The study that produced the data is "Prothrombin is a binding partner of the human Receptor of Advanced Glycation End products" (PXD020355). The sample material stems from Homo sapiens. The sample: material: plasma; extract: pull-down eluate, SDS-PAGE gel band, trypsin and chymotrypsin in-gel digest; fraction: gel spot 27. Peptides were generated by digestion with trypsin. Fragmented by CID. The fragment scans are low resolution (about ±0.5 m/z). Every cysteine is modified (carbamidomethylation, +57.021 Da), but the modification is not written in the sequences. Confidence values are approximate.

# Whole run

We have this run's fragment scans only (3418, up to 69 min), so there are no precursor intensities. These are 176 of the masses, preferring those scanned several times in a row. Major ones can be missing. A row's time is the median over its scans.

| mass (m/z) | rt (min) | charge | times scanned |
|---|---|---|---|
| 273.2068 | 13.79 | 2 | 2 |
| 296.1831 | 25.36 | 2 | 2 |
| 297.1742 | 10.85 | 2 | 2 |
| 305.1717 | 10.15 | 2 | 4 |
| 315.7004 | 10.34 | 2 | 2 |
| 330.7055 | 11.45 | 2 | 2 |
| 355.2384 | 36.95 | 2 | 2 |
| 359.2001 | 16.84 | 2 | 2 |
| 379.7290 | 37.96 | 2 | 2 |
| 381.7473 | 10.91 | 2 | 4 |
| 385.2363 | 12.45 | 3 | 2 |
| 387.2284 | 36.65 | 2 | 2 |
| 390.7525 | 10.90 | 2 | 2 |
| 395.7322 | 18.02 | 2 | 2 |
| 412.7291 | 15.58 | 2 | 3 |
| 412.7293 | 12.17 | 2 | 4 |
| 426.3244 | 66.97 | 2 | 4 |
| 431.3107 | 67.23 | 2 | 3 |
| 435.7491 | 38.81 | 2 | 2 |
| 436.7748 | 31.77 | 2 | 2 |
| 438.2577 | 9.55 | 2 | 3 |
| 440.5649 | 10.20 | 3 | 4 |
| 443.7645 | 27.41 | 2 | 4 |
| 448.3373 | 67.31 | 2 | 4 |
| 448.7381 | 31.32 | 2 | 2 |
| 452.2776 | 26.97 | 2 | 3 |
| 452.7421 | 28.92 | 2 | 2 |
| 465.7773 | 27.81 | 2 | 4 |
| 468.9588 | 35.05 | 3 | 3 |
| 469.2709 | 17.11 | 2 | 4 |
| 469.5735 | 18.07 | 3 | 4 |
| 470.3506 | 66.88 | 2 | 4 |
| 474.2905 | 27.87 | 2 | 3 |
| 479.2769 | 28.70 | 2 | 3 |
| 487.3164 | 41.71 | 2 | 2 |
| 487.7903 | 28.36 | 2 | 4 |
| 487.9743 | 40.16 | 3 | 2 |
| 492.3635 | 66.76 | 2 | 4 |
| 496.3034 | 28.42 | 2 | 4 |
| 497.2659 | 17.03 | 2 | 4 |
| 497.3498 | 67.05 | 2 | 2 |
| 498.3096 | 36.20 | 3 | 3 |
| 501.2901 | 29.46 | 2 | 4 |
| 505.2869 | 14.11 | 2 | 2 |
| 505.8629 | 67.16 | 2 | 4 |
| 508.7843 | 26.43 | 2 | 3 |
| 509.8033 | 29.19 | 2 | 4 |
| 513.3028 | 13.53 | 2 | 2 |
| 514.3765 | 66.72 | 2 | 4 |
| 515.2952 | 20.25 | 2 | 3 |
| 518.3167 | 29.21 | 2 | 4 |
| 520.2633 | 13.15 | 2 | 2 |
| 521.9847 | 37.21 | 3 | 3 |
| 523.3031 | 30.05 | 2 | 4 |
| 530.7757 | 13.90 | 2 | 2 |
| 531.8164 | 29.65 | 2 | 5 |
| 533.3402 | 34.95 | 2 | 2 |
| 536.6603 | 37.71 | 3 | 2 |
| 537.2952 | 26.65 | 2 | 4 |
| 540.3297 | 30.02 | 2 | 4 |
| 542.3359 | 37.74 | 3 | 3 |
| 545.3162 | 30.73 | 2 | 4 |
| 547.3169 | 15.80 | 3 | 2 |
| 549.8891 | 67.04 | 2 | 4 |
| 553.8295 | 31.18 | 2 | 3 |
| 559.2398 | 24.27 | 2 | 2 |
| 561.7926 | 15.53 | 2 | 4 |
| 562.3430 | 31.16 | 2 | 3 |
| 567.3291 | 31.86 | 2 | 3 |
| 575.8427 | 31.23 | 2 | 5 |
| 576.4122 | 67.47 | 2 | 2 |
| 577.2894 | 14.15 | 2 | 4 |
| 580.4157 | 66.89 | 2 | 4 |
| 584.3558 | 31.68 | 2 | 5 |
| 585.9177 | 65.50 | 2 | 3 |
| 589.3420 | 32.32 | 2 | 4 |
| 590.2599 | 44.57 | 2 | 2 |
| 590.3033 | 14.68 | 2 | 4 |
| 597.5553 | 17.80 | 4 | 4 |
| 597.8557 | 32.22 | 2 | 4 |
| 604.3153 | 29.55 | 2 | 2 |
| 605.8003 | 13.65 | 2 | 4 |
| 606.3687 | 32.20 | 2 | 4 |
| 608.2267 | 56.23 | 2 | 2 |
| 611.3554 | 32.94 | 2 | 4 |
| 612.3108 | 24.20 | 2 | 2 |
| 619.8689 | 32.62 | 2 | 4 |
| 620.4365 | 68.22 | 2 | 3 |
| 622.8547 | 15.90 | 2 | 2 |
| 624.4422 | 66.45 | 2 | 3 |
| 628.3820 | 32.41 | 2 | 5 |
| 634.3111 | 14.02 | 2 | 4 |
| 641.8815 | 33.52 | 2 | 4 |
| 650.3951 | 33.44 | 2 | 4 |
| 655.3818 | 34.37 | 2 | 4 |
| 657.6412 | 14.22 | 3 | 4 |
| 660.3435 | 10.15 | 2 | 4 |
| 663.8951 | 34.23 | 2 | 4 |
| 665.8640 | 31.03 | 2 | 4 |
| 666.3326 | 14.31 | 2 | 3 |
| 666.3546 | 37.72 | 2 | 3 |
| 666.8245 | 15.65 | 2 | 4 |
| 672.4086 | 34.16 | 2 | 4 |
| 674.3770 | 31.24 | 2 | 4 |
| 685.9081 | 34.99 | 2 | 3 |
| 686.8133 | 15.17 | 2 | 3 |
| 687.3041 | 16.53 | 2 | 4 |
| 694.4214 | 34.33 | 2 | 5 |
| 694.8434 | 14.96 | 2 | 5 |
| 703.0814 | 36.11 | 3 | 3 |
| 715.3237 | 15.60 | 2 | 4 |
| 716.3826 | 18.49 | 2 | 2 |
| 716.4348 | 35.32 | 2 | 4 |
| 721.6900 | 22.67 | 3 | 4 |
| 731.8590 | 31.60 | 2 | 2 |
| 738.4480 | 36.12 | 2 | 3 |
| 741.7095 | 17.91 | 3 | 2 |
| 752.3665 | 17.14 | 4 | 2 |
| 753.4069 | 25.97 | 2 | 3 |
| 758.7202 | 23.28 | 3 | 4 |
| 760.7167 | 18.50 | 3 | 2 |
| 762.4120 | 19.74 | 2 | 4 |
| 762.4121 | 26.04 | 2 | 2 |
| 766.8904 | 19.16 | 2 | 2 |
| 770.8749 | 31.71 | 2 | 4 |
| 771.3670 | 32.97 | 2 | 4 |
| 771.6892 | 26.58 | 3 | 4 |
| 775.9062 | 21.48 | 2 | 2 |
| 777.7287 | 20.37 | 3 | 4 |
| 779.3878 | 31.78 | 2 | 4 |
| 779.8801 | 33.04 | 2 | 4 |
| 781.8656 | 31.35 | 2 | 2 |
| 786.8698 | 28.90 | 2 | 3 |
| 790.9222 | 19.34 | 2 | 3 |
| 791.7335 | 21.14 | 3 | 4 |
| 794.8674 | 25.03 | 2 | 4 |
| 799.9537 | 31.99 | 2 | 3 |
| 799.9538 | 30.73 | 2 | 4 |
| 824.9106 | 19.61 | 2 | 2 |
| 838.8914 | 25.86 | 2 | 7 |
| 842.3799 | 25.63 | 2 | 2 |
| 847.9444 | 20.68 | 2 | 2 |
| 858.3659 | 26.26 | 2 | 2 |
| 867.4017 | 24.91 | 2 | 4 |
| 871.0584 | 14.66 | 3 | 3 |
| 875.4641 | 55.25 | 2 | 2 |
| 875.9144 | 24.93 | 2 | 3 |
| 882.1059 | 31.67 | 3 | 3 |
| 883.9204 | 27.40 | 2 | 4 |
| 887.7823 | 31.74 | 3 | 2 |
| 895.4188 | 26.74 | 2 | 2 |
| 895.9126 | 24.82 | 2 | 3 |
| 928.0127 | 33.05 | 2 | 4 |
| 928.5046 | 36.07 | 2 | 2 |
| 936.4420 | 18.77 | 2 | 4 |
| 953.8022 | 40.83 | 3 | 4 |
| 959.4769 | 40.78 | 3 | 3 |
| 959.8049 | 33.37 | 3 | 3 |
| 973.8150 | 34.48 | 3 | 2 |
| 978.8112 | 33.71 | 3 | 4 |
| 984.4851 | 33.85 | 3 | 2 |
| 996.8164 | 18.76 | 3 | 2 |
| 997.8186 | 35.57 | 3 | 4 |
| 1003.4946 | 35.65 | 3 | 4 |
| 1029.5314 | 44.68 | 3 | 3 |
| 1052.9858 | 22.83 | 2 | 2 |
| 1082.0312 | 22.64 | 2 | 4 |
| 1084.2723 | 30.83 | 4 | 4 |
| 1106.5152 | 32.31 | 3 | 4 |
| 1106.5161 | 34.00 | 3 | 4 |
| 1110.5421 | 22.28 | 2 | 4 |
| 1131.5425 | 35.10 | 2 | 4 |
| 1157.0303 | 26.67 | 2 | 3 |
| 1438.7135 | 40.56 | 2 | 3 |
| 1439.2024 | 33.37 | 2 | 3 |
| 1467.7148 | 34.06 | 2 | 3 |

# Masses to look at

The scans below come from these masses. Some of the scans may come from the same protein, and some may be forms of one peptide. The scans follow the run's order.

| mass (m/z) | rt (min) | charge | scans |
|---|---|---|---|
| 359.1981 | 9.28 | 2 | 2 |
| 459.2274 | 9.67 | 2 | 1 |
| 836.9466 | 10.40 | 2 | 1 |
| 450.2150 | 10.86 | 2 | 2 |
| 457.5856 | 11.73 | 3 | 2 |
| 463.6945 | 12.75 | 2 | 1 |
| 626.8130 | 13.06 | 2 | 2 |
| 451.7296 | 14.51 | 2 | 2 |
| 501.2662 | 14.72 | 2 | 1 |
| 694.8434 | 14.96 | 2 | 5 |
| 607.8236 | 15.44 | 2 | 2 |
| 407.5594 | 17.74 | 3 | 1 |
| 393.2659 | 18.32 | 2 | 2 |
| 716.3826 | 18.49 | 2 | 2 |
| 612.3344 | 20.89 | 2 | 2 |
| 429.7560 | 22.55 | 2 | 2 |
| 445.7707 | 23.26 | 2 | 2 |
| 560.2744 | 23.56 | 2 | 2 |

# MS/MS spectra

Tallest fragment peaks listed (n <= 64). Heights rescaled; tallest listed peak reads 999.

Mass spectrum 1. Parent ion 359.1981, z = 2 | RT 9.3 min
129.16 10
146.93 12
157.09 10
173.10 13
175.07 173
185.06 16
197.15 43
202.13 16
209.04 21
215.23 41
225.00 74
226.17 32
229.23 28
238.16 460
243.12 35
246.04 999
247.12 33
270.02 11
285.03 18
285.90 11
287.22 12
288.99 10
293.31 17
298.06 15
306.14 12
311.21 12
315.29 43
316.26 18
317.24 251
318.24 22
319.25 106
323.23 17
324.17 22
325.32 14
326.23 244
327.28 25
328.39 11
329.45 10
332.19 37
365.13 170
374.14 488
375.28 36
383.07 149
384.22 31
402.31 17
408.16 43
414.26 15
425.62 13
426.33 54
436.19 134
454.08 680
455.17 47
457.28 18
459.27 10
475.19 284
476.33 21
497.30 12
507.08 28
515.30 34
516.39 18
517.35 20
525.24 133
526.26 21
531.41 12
ID: ELTGAAR (very high)
Protein: Thrombospondin-1 (THBS1, P07996)
Annotation: 175.07 y_1, 225.00 b_2-H2O, 238.16 y_5(2+), 243.12 b_2, 246.04 y_2, 317.24 y_3, 326.23 b_3-H2O, 374.14 y_4, 375.28 y_4 M+1, 383.07 b_4-H2O, 384.22 b_4-H2O M+1, 454.08 b_5-H2O, 455.17 b_5-H2O M+1, 475.19 y_5, 476.33 y_5 M+1, 525.24 b_6-H2O, 526.26 b_6-H2O M+1

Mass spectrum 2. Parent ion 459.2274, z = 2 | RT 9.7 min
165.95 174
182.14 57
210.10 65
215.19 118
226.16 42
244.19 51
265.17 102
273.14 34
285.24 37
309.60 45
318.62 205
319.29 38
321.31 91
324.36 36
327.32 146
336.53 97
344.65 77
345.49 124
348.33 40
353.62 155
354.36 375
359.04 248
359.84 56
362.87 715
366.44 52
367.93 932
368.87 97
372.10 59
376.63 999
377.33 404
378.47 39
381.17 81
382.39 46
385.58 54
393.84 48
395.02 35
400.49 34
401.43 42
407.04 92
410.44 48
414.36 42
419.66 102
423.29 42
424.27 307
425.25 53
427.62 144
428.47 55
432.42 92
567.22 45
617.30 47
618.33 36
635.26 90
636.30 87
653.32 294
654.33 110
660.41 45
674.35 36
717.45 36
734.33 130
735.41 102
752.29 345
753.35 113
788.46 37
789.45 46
ID: KDHSGQVF (high)
Protein: Thrombospondin-1 (THBS1, P07996)
Annotation: 165.95 y_1, 226.16 b_2-H2O, 244.19 b_2, 265.17 y_2, 327.32 b_6(2+), 376.63 b_7(2+), 381.17 b_3, 635.26 b_6-H2O, 653.32 b_6, 654.33 b_6 M+1, 674.35 y_6, 734.33 b_7-H2O, 752.29 b_7, 753.35 b_7 M+1, 789.45 y_7

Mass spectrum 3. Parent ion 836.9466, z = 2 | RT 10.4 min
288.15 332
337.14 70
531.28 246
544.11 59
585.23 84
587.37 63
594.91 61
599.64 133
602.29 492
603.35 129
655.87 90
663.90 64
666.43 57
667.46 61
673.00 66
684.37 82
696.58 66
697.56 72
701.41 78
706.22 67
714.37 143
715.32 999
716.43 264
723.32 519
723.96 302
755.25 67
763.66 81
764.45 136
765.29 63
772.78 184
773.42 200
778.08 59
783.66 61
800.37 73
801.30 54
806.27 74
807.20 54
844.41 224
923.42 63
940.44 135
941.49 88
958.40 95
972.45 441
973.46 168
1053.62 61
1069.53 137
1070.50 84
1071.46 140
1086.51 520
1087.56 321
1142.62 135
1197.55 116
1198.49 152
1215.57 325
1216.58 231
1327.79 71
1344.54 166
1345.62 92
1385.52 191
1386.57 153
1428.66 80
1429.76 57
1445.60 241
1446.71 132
ID: KVTEENKELANELR (very high)
Protein: Thrombospondin-1 (THBS1, P07996)
Annotation: 288.15 y_2, 531.28 y_4, 585.23 y_5-NH3, 587.37 b_5, 602.29 y_5, 603.35 y_5 M+1, 663.90 y_11-H2O(2+), 673.00 y_11(2+), 684.37 b_6-NH3 or b_12-H2O(2+), 701.41 b_6, 714.37 y_12-H2O(2+), 715.32 y_6, 716.43 y_6 M+1, 723.32 y_12(2+), 772.78 y_13(2+), 844.41 y_7, 940.44 b_8-H2O, 941.49 b_8-H2O M+1, 958.40 b_8, 972.45 y_8, 973.46 y_8 M+1, 1053.62 b_9-H2O, 1069.53 y_9-NH3, 1070.50 y_9-NH3 M+1, 1071.46 b_9, 1086.51 y_9, 1087.56 y_9 M+1, 1142.62 b_10, 1197.55 y_10-H2O, 1198.49 y_10-NH3, 1215.57 y_10, 1216.58 y_10 M+1, 1344.54 y_11, 1345.62 y_11 M+1, 1385.52 b_12, 1386.57 b_12 M+1, 1428.66 y_12-NH3, 1429.76 y_12-NH3 M+1, 1445.60 y_12, 1446.71 y_12 M+1

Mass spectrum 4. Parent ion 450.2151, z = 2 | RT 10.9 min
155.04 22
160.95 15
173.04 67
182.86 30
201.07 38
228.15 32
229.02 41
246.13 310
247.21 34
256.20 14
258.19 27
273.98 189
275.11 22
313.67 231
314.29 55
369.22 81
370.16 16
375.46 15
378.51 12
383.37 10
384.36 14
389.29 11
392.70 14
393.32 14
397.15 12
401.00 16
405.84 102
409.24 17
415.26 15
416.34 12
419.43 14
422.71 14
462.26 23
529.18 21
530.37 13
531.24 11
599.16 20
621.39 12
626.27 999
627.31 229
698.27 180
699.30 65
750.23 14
ID: CLPCPPR (very high)
Protein: Thrombospondin-1 (THBS1, P07996) (or a close relative)
Annotation: 246.13 a_2, 273.98 b_2, 313.67 y_5(2+), 369.22 y_3, 370.16 y_3 M+1, 529.18 y_4, 626.27 y_5, 627.31 y_5 M+1

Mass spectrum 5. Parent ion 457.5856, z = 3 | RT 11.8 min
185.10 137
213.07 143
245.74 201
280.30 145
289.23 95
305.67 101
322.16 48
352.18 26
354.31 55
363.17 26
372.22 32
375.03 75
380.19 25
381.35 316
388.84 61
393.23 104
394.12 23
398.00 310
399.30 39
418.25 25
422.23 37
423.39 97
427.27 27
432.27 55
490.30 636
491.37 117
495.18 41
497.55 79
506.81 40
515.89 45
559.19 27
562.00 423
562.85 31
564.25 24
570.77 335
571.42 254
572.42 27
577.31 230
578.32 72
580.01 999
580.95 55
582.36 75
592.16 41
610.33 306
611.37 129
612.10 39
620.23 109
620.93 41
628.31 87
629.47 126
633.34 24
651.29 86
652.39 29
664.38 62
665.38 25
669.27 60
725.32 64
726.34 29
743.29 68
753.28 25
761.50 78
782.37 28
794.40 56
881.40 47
ID: LVKGPDPSSPAFR (very high)
Protein: Thrombospondin-1 (THBS1, P07996)
Annotation: 185.10 a_2, 213.07 b_2, 245.74 y_4(2+), 289.23 y_5(2+), 305.67 b_6(2+), 322.16 y_2, 354.31 b_7(2+), 381.35 y_7(2+), 393.23 y_3, 394.12 y_3 M+1, 398.00 b_8(2+), 490.30 y_4, 491.37 y_4 M+1, 515.89 y_10(2+), 570.77 y_11-H2O(2+), 577.31 y_5, 578.32 y_5 M+1, 580.01 y_11(2+), 610.33 b_6, 611.37 b_6 M+1, 629.47 y_12(2+), 664.38 y_6, 665.38 y_6 M+1, 761.50 y_7, 794.40 b_8, 881.40 b_9

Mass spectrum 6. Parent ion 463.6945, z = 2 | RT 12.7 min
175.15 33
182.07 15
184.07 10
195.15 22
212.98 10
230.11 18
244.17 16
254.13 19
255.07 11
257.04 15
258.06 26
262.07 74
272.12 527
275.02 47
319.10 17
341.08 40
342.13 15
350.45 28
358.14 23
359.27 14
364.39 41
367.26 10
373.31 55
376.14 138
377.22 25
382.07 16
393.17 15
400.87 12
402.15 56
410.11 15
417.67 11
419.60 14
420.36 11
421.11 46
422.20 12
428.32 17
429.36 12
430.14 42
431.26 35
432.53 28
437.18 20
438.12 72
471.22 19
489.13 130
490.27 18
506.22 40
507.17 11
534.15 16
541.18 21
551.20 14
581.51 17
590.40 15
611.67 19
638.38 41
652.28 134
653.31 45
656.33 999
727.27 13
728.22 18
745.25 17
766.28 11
ID: CNYLGHY (very high)
Protein: Thrombospondin-1 (THBS1, P07996)
Annotation: 258.06 b_2-NH3, 275.02 b_2, 358.14 y_3-H2O, 376.14 y_3, 377.22 y_3 M+1, 421.11 b_3-NH3, 422.20 b_3-NH3 M+1, 438.12 b_3, 489.13 y_4, 490.27 y_4 M+1, 652.28 y_5, 653.31 y_5 M+1

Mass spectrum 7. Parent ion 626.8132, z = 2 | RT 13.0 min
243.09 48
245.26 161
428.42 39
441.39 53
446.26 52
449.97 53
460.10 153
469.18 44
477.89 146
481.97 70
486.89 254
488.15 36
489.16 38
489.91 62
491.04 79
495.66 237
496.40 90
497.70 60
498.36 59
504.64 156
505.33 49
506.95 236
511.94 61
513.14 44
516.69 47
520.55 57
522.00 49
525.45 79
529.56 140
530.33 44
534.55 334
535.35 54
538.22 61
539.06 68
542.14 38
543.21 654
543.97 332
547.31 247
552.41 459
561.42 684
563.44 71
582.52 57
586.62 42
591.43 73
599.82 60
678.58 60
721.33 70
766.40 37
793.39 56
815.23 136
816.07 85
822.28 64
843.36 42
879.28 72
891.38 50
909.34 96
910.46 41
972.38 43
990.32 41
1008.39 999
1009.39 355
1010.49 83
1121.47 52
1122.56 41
ID: NKGCSSSTSVLL (very high)
Protein: Thrombospondin-1 (THBS1, P07996)
Annotation: 243.09 b_2, 245.26 y_2, 460.10 b_4, 504.64 b_10(2+), 547.31 b_5, 561.42 b_11(2+), 721.33 b_7, 793.39 y_8, 822.28 b_8, 891.38 b_9-H2O, 909.34 b_9, 910.46 b_9 M+1, 990.32 b_10-H2O, 1008.39 b_10, 1009.39 b_10 M+1

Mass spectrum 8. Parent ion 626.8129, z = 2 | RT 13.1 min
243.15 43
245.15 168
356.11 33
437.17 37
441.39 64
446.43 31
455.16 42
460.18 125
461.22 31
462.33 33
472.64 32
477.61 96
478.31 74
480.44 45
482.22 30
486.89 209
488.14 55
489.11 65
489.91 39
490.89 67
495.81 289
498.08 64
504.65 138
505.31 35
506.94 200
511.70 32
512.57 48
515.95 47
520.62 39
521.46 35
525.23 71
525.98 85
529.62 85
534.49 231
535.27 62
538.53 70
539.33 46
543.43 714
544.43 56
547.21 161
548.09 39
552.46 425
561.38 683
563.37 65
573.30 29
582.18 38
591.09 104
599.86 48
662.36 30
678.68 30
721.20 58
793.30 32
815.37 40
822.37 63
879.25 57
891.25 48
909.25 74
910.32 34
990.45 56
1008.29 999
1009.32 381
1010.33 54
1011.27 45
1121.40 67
Same precursor as scan 7 and at about the same time. The peaks in common include scan 7's b_7, b_8, b_9, b_10, b_10(2+), b_11(2+), y_2 and y_8.
ID: NKGCSSSTSVLL (very high)
Protein: Thrombospondin-1 (THBS1, P07996)
Annotation: 243.15 b_2, 245.15 y_2, 460.18 b_4, 461.22 b_4 M+1, 495.81 b_10-H2O(2+), 504.65 b_10(2+), 547.21 b_5, 548.09 b_5 M+1, 561.38 b_11(2+), 721.20 b_7, 793.30 y_8, 822.37 b_8, 891.25 b_9-H2O, 909.25 b_9, 910.32 b_9 M+1, 990.45 b_10-H2O, 1008.29 b_10, 1009.32 b_10 M+1

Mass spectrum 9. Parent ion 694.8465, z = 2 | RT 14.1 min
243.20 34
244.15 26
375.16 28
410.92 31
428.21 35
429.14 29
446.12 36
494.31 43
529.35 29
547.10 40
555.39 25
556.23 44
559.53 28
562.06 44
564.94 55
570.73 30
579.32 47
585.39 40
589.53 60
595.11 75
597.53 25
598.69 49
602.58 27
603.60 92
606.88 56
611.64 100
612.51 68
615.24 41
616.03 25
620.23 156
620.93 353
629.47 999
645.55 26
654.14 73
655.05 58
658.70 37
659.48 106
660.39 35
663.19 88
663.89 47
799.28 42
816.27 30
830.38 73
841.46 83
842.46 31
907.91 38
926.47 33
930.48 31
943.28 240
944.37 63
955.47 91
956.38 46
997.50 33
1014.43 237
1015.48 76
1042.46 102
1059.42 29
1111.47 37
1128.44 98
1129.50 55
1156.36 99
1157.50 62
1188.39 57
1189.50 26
ID: VTEENKELANEL (very high)
Protein: Thrombospondin-1 (THBS1, P07996)
Annotation: 375.16 y_3, 428.21 y_4-H2O, 446.12 y_4, 556.23 b_5-NH3, 620.23 b_11-H2O(2+), 629.47 b_11(2+), 799.28 y_7-NH3, 816.27 y_7, 830.38 b_7, 926.47 b_8-NH3, 930.48 y_8, 943.28 b_8, 944.37 b_8 M+1, 997.50 b_9-NH3, 1014.43 b_9, 1015.48 b_9 M+1, 1042.46 y_9-NH3, 1059.42 y_9, 1111.47 b_10-NH3, 1128.44 b_10, 1129.50 b_10 M+1, 1188.39 y_10, 1189.50 y_10 M+1

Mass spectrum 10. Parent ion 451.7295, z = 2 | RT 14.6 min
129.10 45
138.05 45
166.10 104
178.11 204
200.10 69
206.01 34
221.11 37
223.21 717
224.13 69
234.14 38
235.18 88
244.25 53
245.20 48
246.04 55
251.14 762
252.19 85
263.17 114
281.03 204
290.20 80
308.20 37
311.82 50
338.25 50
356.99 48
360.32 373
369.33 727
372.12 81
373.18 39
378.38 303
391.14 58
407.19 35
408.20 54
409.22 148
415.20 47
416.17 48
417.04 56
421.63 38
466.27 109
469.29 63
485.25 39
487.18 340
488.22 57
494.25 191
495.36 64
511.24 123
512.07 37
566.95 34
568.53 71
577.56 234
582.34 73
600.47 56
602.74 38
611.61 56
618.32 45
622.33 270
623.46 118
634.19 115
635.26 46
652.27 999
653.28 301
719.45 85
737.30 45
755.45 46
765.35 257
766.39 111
ID: HIGWKDF (very high)
Protein: Thrombospondin-1 (THBS1, P07996)
Annotation: 166.10 y_1, 223.21 a_2, 251.14 b_2, 263.17 y_2-H2O, 281.03 y_2, 290.20 b_3-H2O, 308.20 b_3, 369.33 b_6(2+), 391.14 y_3-H2O, 409.22 y_3, 466.27 a_4, 494.25 b_4, 495.36 b_4 M+1, 622.33 b_5, 623.46 b_5 M+1, 634.19 y_5-H2O, 652.27 y_5, 653.28 y_5 M+1, 719.45 b_6-H2O, 737.30 b_6, 765.35 y_6, 766.39 y_6 M+1

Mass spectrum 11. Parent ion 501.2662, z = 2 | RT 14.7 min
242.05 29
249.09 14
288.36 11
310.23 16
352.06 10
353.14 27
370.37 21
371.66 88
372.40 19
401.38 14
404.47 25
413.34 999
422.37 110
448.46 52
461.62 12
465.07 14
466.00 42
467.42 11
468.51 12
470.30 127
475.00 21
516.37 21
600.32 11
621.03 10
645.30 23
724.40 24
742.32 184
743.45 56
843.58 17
ID: GTTPEDILR (very high)
Protein: Thrombospondin-1 (THBS1, P07996)
Annotation: 242.05 b_3-H2O, 371.66 y_6(2+), 401.38 y_3, 413.34 y_7-H2O(2+), 422.37 y_7(2+), 516.37 y_4, 645.30 y_5, 724.40 y_6-H2O, 742.32 y_6, 743.45 y_6 M+1

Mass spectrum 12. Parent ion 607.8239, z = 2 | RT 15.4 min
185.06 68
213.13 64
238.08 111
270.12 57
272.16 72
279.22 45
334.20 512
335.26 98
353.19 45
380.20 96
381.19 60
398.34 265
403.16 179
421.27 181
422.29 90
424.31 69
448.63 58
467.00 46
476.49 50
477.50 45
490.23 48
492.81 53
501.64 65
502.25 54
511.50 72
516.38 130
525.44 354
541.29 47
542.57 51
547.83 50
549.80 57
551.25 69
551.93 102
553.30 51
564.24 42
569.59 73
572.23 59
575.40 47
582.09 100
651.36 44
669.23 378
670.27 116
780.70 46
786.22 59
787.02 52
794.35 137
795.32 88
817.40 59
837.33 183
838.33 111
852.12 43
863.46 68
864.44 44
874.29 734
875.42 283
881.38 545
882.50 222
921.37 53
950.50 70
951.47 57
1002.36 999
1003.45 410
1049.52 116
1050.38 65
Compared with scan 5, this peptide measures about 156.10 Da lighter. The peaks in common include that scan's b_2, b_8 and b_9. Shifted by that mass, divided by the ion's charge: that scan's y_4 to 334.20 (y_3 here), y_5 to 421.27 (y_4 here), y_11(2+) to 501.64 (y_10(2+) here), y_12(2+) to 551.25 (y_11(2+) here).
ID: LVKGPDPSSPAF (very high)
Protein: Thrombospondin-1 (THBS1, P07996)
Annotation: 185.06 a_2, 213.13 b_2, 334.20 y_3, 380.20 b_4-H2O, 398.34 b_4, 403.16 y_4-H2O, 421.27 y_4, 490.23 y_5-H2O, 501.64 y_10(2+), 525.44 b_11(2+), 551.25 y_11(2+), 794.35 b_8, 795.32 b_8 M+1, 817.40 y_8, 863.46 b_9-H2O, 874.29 y_9, 875.42 y_9 M+1, 881.38 b_9, 882.50 b_9 M+1, 950.50 a_10, 1002.36 y_10, 1003.45 y_10 M+1, 1049.52 b_11, 1050.38 b_11 M+1

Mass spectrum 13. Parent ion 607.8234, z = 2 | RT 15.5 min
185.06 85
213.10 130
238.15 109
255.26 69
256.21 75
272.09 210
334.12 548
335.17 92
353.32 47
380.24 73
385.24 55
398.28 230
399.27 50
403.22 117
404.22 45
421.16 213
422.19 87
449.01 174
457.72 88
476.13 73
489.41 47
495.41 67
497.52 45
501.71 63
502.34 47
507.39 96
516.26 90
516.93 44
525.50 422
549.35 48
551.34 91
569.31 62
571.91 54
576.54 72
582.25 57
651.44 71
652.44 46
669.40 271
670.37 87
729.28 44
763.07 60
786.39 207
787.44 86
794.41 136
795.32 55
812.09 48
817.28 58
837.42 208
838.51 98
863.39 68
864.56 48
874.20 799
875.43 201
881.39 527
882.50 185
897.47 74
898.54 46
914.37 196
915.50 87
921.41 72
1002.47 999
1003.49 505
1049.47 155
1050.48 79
The same precursor as scan 12 and at about the same time. Shared peaks include scan 12's b_11(2+), y_3, y_4, y_8, y_9, y_10, y_10(2+) and y_11(2+).
ID: LVKGPDPSSPAF (very high)
Protein: Thrombospondin-1 (THBS1, P07996)
Annotation: 185.06 a_2, 213.10 b_2, 334.12 y_3, 380.24 b_4-H2O, 398.28 b_4, 399.27 b_4 M+1, 403.22 y_4-H2O, 421.16 y_4, 495.41 b_5, 501.71 y_10(2+), 525.50 b_11(2+), 551.34 y_11(2+), 794.41 b_8, 795.32 b_8 M+1, 817.28 y_8, 863.39 b_9-H2O, 864.56 b_9-H2O M+1, 874.20 y_9, 881.39 b_9, 882.50 b_9 M+1, 1002.47 y_10, 1003.49 y_10 M+1, 1049.47 b_11, 1050.48 b_11 M+1

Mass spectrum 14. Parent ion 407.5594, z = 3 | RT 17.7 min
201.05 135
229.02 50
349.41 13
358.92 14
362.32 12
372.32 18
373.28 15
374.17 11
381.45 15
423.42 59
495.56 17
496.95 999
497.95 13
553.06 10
ID: DIFELTGAARK (very high)
Protein: Thrombospondin-1 (THBS1, P07996)
Annotation: 201.05 a_2, 229.02 b_2, 423.42 y_8(2+), 496.95 y_9(2+)

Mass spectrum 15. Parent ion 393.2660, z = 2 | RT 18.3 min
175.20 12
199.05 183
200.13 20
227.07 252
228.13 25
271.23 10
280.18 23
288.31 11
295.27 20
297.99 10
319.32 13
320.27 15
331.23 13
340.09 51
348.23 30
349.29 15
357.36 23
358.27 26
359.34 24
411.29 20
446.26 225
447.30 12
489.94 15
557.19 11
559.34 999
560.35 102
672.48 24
ID: LLLASLR (very high)
Protein: Thrombospondin-1 (THBS1, P07996)
Annotation: 199.05 a_2, 227.07 b_2, 280.18 y_5(2+), 340.09 b_3, 357.36 y_3-H2O, 358.27 y_3-NH3, 446.26 y_4, 447.30 y_4 M+1, 559.34 y_5, 560.35 y_5 M+1, 672.48 y_6

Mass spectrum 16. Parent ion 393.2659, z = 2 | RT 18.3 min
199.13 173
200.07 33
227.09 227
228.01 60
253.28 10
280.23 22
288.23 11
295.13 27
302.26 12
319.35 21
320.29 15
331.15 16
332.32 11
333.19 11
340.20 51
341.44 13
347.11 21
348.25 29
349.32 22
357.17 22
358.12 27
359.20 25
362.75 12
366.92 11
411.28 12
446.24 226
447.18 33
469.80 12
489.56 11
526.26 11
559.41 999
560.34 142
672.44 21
Same precursor as scan 15 and at about the same time. Shared peaks include that scan's b_2, b_3, y_4, y_5, y_5(2+) and y_6.
ID: LLLASLR (very high)
Protein: Thrombospondin-1 (THBS1, P07996)
Annotation: 199.13 a_2, 227.09 b_2, 280.23 y_5(2+), 288.23 y_2, 340.20 b_3, 357.17 y_3-H2O, 358.12 y_3-NH3, 411.28 b_4, 446.24 y_4, 447.18 y_4 M+1, 559.41 y_5, 560.34 y_5 M+1, 672.44 y_6

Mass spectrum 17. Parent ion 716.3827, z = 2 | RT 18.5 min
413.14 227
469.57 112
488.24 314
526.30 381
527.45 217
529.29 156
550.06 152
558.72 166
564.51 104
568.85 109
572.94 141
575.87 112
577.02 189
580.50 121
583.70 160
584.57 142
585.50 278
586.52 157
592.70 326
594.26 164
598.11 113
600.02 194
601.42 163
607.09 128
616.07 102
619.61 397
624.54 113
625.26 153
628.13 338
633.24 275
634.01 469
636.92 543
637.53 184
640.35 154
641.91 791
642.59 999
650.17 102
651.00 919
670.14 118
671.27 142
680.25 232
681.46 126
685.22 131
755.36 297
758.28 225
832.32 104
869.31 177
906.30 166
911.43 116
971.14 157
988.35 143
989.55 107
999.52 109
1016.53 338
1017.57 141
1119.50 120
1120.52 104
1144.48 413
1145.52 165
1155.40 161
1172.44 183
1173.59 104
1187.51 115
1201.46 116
ID: IAKGGVNDNFQGVL (very high)
Protein: Thrombospondin-1 (THBS1, P07996)
Annotation: 526.30 b_6, 624.54 y_12(2+), 640.35 b_7, 651.00 b_13(2+) or y_13-H2O(2+), 755.36 b_8, 869.31 b_9, 906.30 y_8, 999.52 b_10-NH3, 1016.53 b_10, 1017.57 b_10 M+1, 1119.50 y_11, 1120.52 y_11 M+1, 1144.48 b_11, 1145.52 b_11 M+1, 1201.46 b_12

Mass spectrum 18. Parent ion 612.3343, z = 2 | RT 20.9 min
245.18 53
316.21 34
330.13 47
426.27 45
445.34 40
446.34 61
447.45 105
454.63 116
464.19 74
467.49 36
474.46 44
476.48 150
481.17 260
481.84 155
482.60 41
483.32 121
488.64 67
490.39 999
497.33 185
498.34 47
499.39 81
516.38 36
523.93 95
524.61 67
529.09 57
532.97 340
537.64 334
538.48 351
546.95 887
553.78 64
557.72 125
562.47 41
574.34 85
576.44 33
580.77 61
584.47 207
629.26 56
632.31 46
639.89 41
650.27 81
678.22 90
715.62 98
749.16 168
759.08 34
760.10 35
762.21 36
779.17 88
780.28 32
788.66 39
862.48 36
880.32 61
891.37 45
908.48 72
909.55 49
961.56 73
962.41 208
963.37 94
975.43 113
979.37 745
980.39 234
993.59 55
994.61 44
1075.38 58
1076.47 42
ID: QHVVSVEEALL (very high)
Protein: Thrombospondin-1 (THBS1, P07996)
Annotation: 245.18 y_2, 316.21 y_3, 445.34 y_4, 454.63 b_8(2+), 464.19 b_4, 490.39 b_9(2+), 546.95 b_10(2+), 574.34 y_5, 632.31 b_6-H2O, 650.27 b_6, 762.21 b_7-NH3, 779.17 b_7, 780.28 b_7 M+1, 880.32 a_8, 891.37 b_8-NH3, 908.48 b_8, 909.55 b_8 M+1, 962.41 b_9-NH3, 963.37 b_9-NH3 M+1, 979.37 b_9, 980.39 b_9 M+1, 1075.38 b_10-NH3, 1076.47 b_10-NH3 M+1

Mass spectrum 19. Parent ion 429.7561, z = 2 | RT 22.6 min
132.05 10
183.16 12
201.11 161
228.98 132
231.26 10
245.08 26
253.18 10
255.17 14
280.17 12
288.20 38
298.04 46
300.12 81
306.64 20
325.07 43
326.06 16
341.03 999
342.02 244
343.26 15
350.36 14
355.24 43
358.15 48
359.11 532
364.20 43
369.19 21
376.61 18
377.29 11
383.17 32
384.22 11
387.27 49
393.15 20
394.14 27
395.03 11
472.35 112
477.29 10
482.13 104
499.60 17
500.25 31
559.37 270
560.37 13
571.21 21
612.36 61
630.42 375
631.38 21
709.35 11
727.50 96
ID: DLASIARL (very high)
Protein: Thrombospondin-1 (THBS1, P07996)
Annotation: 201.11 a_2, 228.98 b_2, 288.20 y_2, 300.12 b_3, 359.11 y_3, 369.19 b_4-H2O, 387.27 b_4, 472.35 y_4, 482.13 b_5-H2O, 500.25 b_5, 559.37 y_5, 560.37 y_5 M+1, 571.21 b_6, 612.36 y_6-H2O, 630.42 y_6, 631.38 y_6 M+1, 727.50 b_7

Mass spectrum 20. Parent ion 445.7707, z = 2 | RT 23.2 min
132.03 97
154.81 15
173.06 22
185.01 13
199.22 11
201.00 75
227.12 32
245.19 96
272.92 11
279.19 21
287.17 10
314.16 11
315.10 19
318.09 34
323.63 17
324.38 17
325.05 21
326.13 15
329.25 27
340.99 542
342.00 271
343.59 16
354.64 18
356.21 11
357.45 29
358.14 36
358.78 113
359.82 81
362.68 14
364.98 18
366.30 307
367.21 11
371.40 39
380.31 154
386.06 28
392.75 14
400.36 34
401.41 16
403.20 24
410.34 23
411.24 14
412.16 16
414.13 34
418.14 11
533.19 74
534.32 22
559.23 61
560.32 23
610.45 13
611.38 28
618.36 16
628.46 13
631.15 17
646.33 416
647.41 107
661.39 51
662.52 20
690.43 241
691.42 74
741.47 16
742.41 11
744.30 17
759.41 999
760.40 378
ID: AEKGFLLL (very high)
Protein: Thrombospondin-1 (THBS1, P07996)
Annotation: 132.03 y_1, 173.06 a_2, 201.00 b_2, 227.12 y_2-H2O, 245.19 y_2, 329.25 b_3, 380.31 b_7(2+), 386.06 b_4, 410.34 y_7(2+), 533.19 b_5, 534.32 b_5 M+1, 646.33 b_6, 647.41 b_6 M+1, 690.43 y_6, 691.42 y_6 M+1, 759.41 b_7, 760.40 b_7 M+1

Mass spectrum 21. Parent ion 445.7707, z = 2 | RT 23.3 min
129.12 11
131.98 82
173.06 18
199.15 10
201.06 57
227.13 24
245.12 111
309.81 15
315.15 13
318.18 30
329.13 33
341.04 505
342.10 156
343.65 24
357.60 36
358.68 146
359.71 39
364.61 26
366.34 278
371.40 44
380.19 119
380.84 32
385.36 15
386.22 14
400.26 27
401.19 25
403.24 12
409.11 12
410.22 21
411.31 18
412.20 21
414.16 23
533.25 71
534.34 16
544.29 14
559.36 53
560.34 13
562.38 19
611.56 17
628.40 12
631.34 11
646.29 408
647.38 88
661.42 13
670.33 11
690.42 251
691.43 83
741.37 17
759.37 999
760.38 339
Same precursor as scan 20 and at about the same time. Shared peaks include scan 20's b_5, b_6, b_7, b_7(2+), y_1, y_2, y_6 and y_7(2+).
ID: AEKGFLLL (very high)
Protein: Thrombospondin-1 (THBS1, P07996)
Annotation: 131.98 y_1, 201.06 b_2, 227.13 y_2-H2O, 245.12 y_2, 329.13 b_3, 380.19 b_7(2+), 410.22 y_7(2+), 533.25 b_5, 534.34 b_5 M+1, 646.29 b_6, 647.38 b_6 M+1, 690.42 y_6, 691.43 y_6 M+1, 759.37 b_7, 760.38 b_7 M+1

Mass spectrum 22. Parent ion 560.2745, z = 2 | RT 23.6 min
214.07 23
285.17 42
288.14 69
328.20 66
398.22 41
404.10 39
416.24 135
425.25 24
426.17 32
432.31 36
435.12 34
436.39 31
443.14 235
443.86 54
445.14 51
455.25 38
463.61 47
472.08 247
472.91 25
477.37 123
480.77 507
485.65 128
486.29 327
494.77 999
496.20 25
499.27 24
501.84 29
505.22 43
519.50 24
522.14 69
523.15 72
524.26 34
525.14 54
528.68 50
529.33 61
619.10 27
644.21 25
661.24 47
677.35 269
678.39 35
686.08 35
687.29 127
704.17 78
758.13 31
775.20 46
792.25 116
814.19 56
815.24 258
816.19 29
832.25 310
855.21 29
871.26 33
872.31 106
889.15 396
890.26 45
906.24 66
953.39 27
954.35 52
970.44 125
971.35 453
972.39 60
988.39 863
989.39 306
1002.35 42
Against scan 17, this peptide measures about 312.22 Da lighter. Recurring here: that scan's y_8. Moved by the same mass: that scan's b_6 to 214.07 (b_3 here), b_7 to 328.20 (b_4 here), b_8 to 443.14 (b_5 here), b_10 to 704.17 (b_7 here), b_11 to 832.25 (b_8 here).
ID: GGVNDNFQGVL (very high)
Protein: Thrombospondin-1 (THBS1, P07996)
Annotation: 214.07 b_3, 288.14 y_3, 328.20 b_4, 398.22 y_4-H2O, 416.24 y_4, 425.25 b_5-H2O, 426.17 b_5-NH3, 443.14 b_5, 677.35 y_6, 678.39 y_6 M+1, 687.29 b_7-NH3, 704.17 b_7, 792.25 y_7, 815.24 b_8-NH3, 816.19 b_8-NH3 M+1, 832.25 b_8, 871.26 b_9-H2O, 872.31 b_9-NH3, 889.15 b_9, 890.26 b_9 M+1, 906.24 y_8, 970.44 b_10-H2O, 971.35 b_10-NH3, 972.39 b_10-NH3 M+1, 988.39 b_10, 989.39 b_10 M+1

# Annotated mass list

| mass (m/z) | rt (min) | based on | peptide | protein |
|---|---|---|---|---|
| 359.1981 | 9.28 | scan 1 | ELTGAAR | THBS1 |
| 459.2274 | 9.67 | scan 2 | KDHSGQVF | THBS1 |
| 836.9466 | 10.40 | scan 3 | KVTEENKELANELR | THBS1 |
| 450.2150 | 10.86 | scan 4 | CLPCPPR | THBS1 (or a close relative) |
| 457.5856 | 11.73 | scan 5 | LVKGPDPSSPAFR | THBS1 |
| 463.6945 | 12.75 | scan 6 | CNYLGHY | THBS1 |
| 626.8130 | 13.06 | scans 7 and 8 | NKGCSSSTSVLL | THBS1 |
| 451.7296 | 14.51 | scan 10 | HIGWKDF | THBS1 |
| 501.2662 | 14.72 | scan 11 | GTTPEDILR | THBS1 |
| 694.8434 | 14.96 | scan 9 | VTEENKELANEL | THBS1 |
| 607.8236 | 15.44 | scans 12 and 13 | LVKGPDPSSPAF | THBS1 |
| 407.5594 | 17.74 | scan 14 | DIFELTGAARK | THBS1 |
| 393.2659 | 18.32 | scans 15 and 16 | LLLASLR | THBS1 |
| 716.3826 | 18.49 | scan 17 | IAKGGVNDNFQGVL | THBS1 |
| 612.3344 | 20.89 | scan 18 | QHVVSVEEALL | THBS1 |
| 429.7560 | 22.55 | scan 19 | DLASIARL | THBS1 |
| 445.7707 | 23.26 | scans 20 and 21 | AEKGFLLL | THBS1 |
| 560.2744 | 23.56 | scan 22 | GGVNDNFQGVL | THBS1 |

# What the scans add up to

- Scans 1, 2, 3, 4, 5, 6, 7, 8, 9, 10, 11, 12, 13, 14, 15, 16, 17, 18, 19, 20, 21 and 22: 18 peptides of Thrombospondin-1 (THBS1, P07996). These scans cover residues 32-42, 48-60, 84-95, 110-117, 138-148, 190-197, 199-212, 220-240, 300-313, 617-623, 663-669 and 1099-1105 of its 1170 residues. 1 of the peptides could also come from a close relative.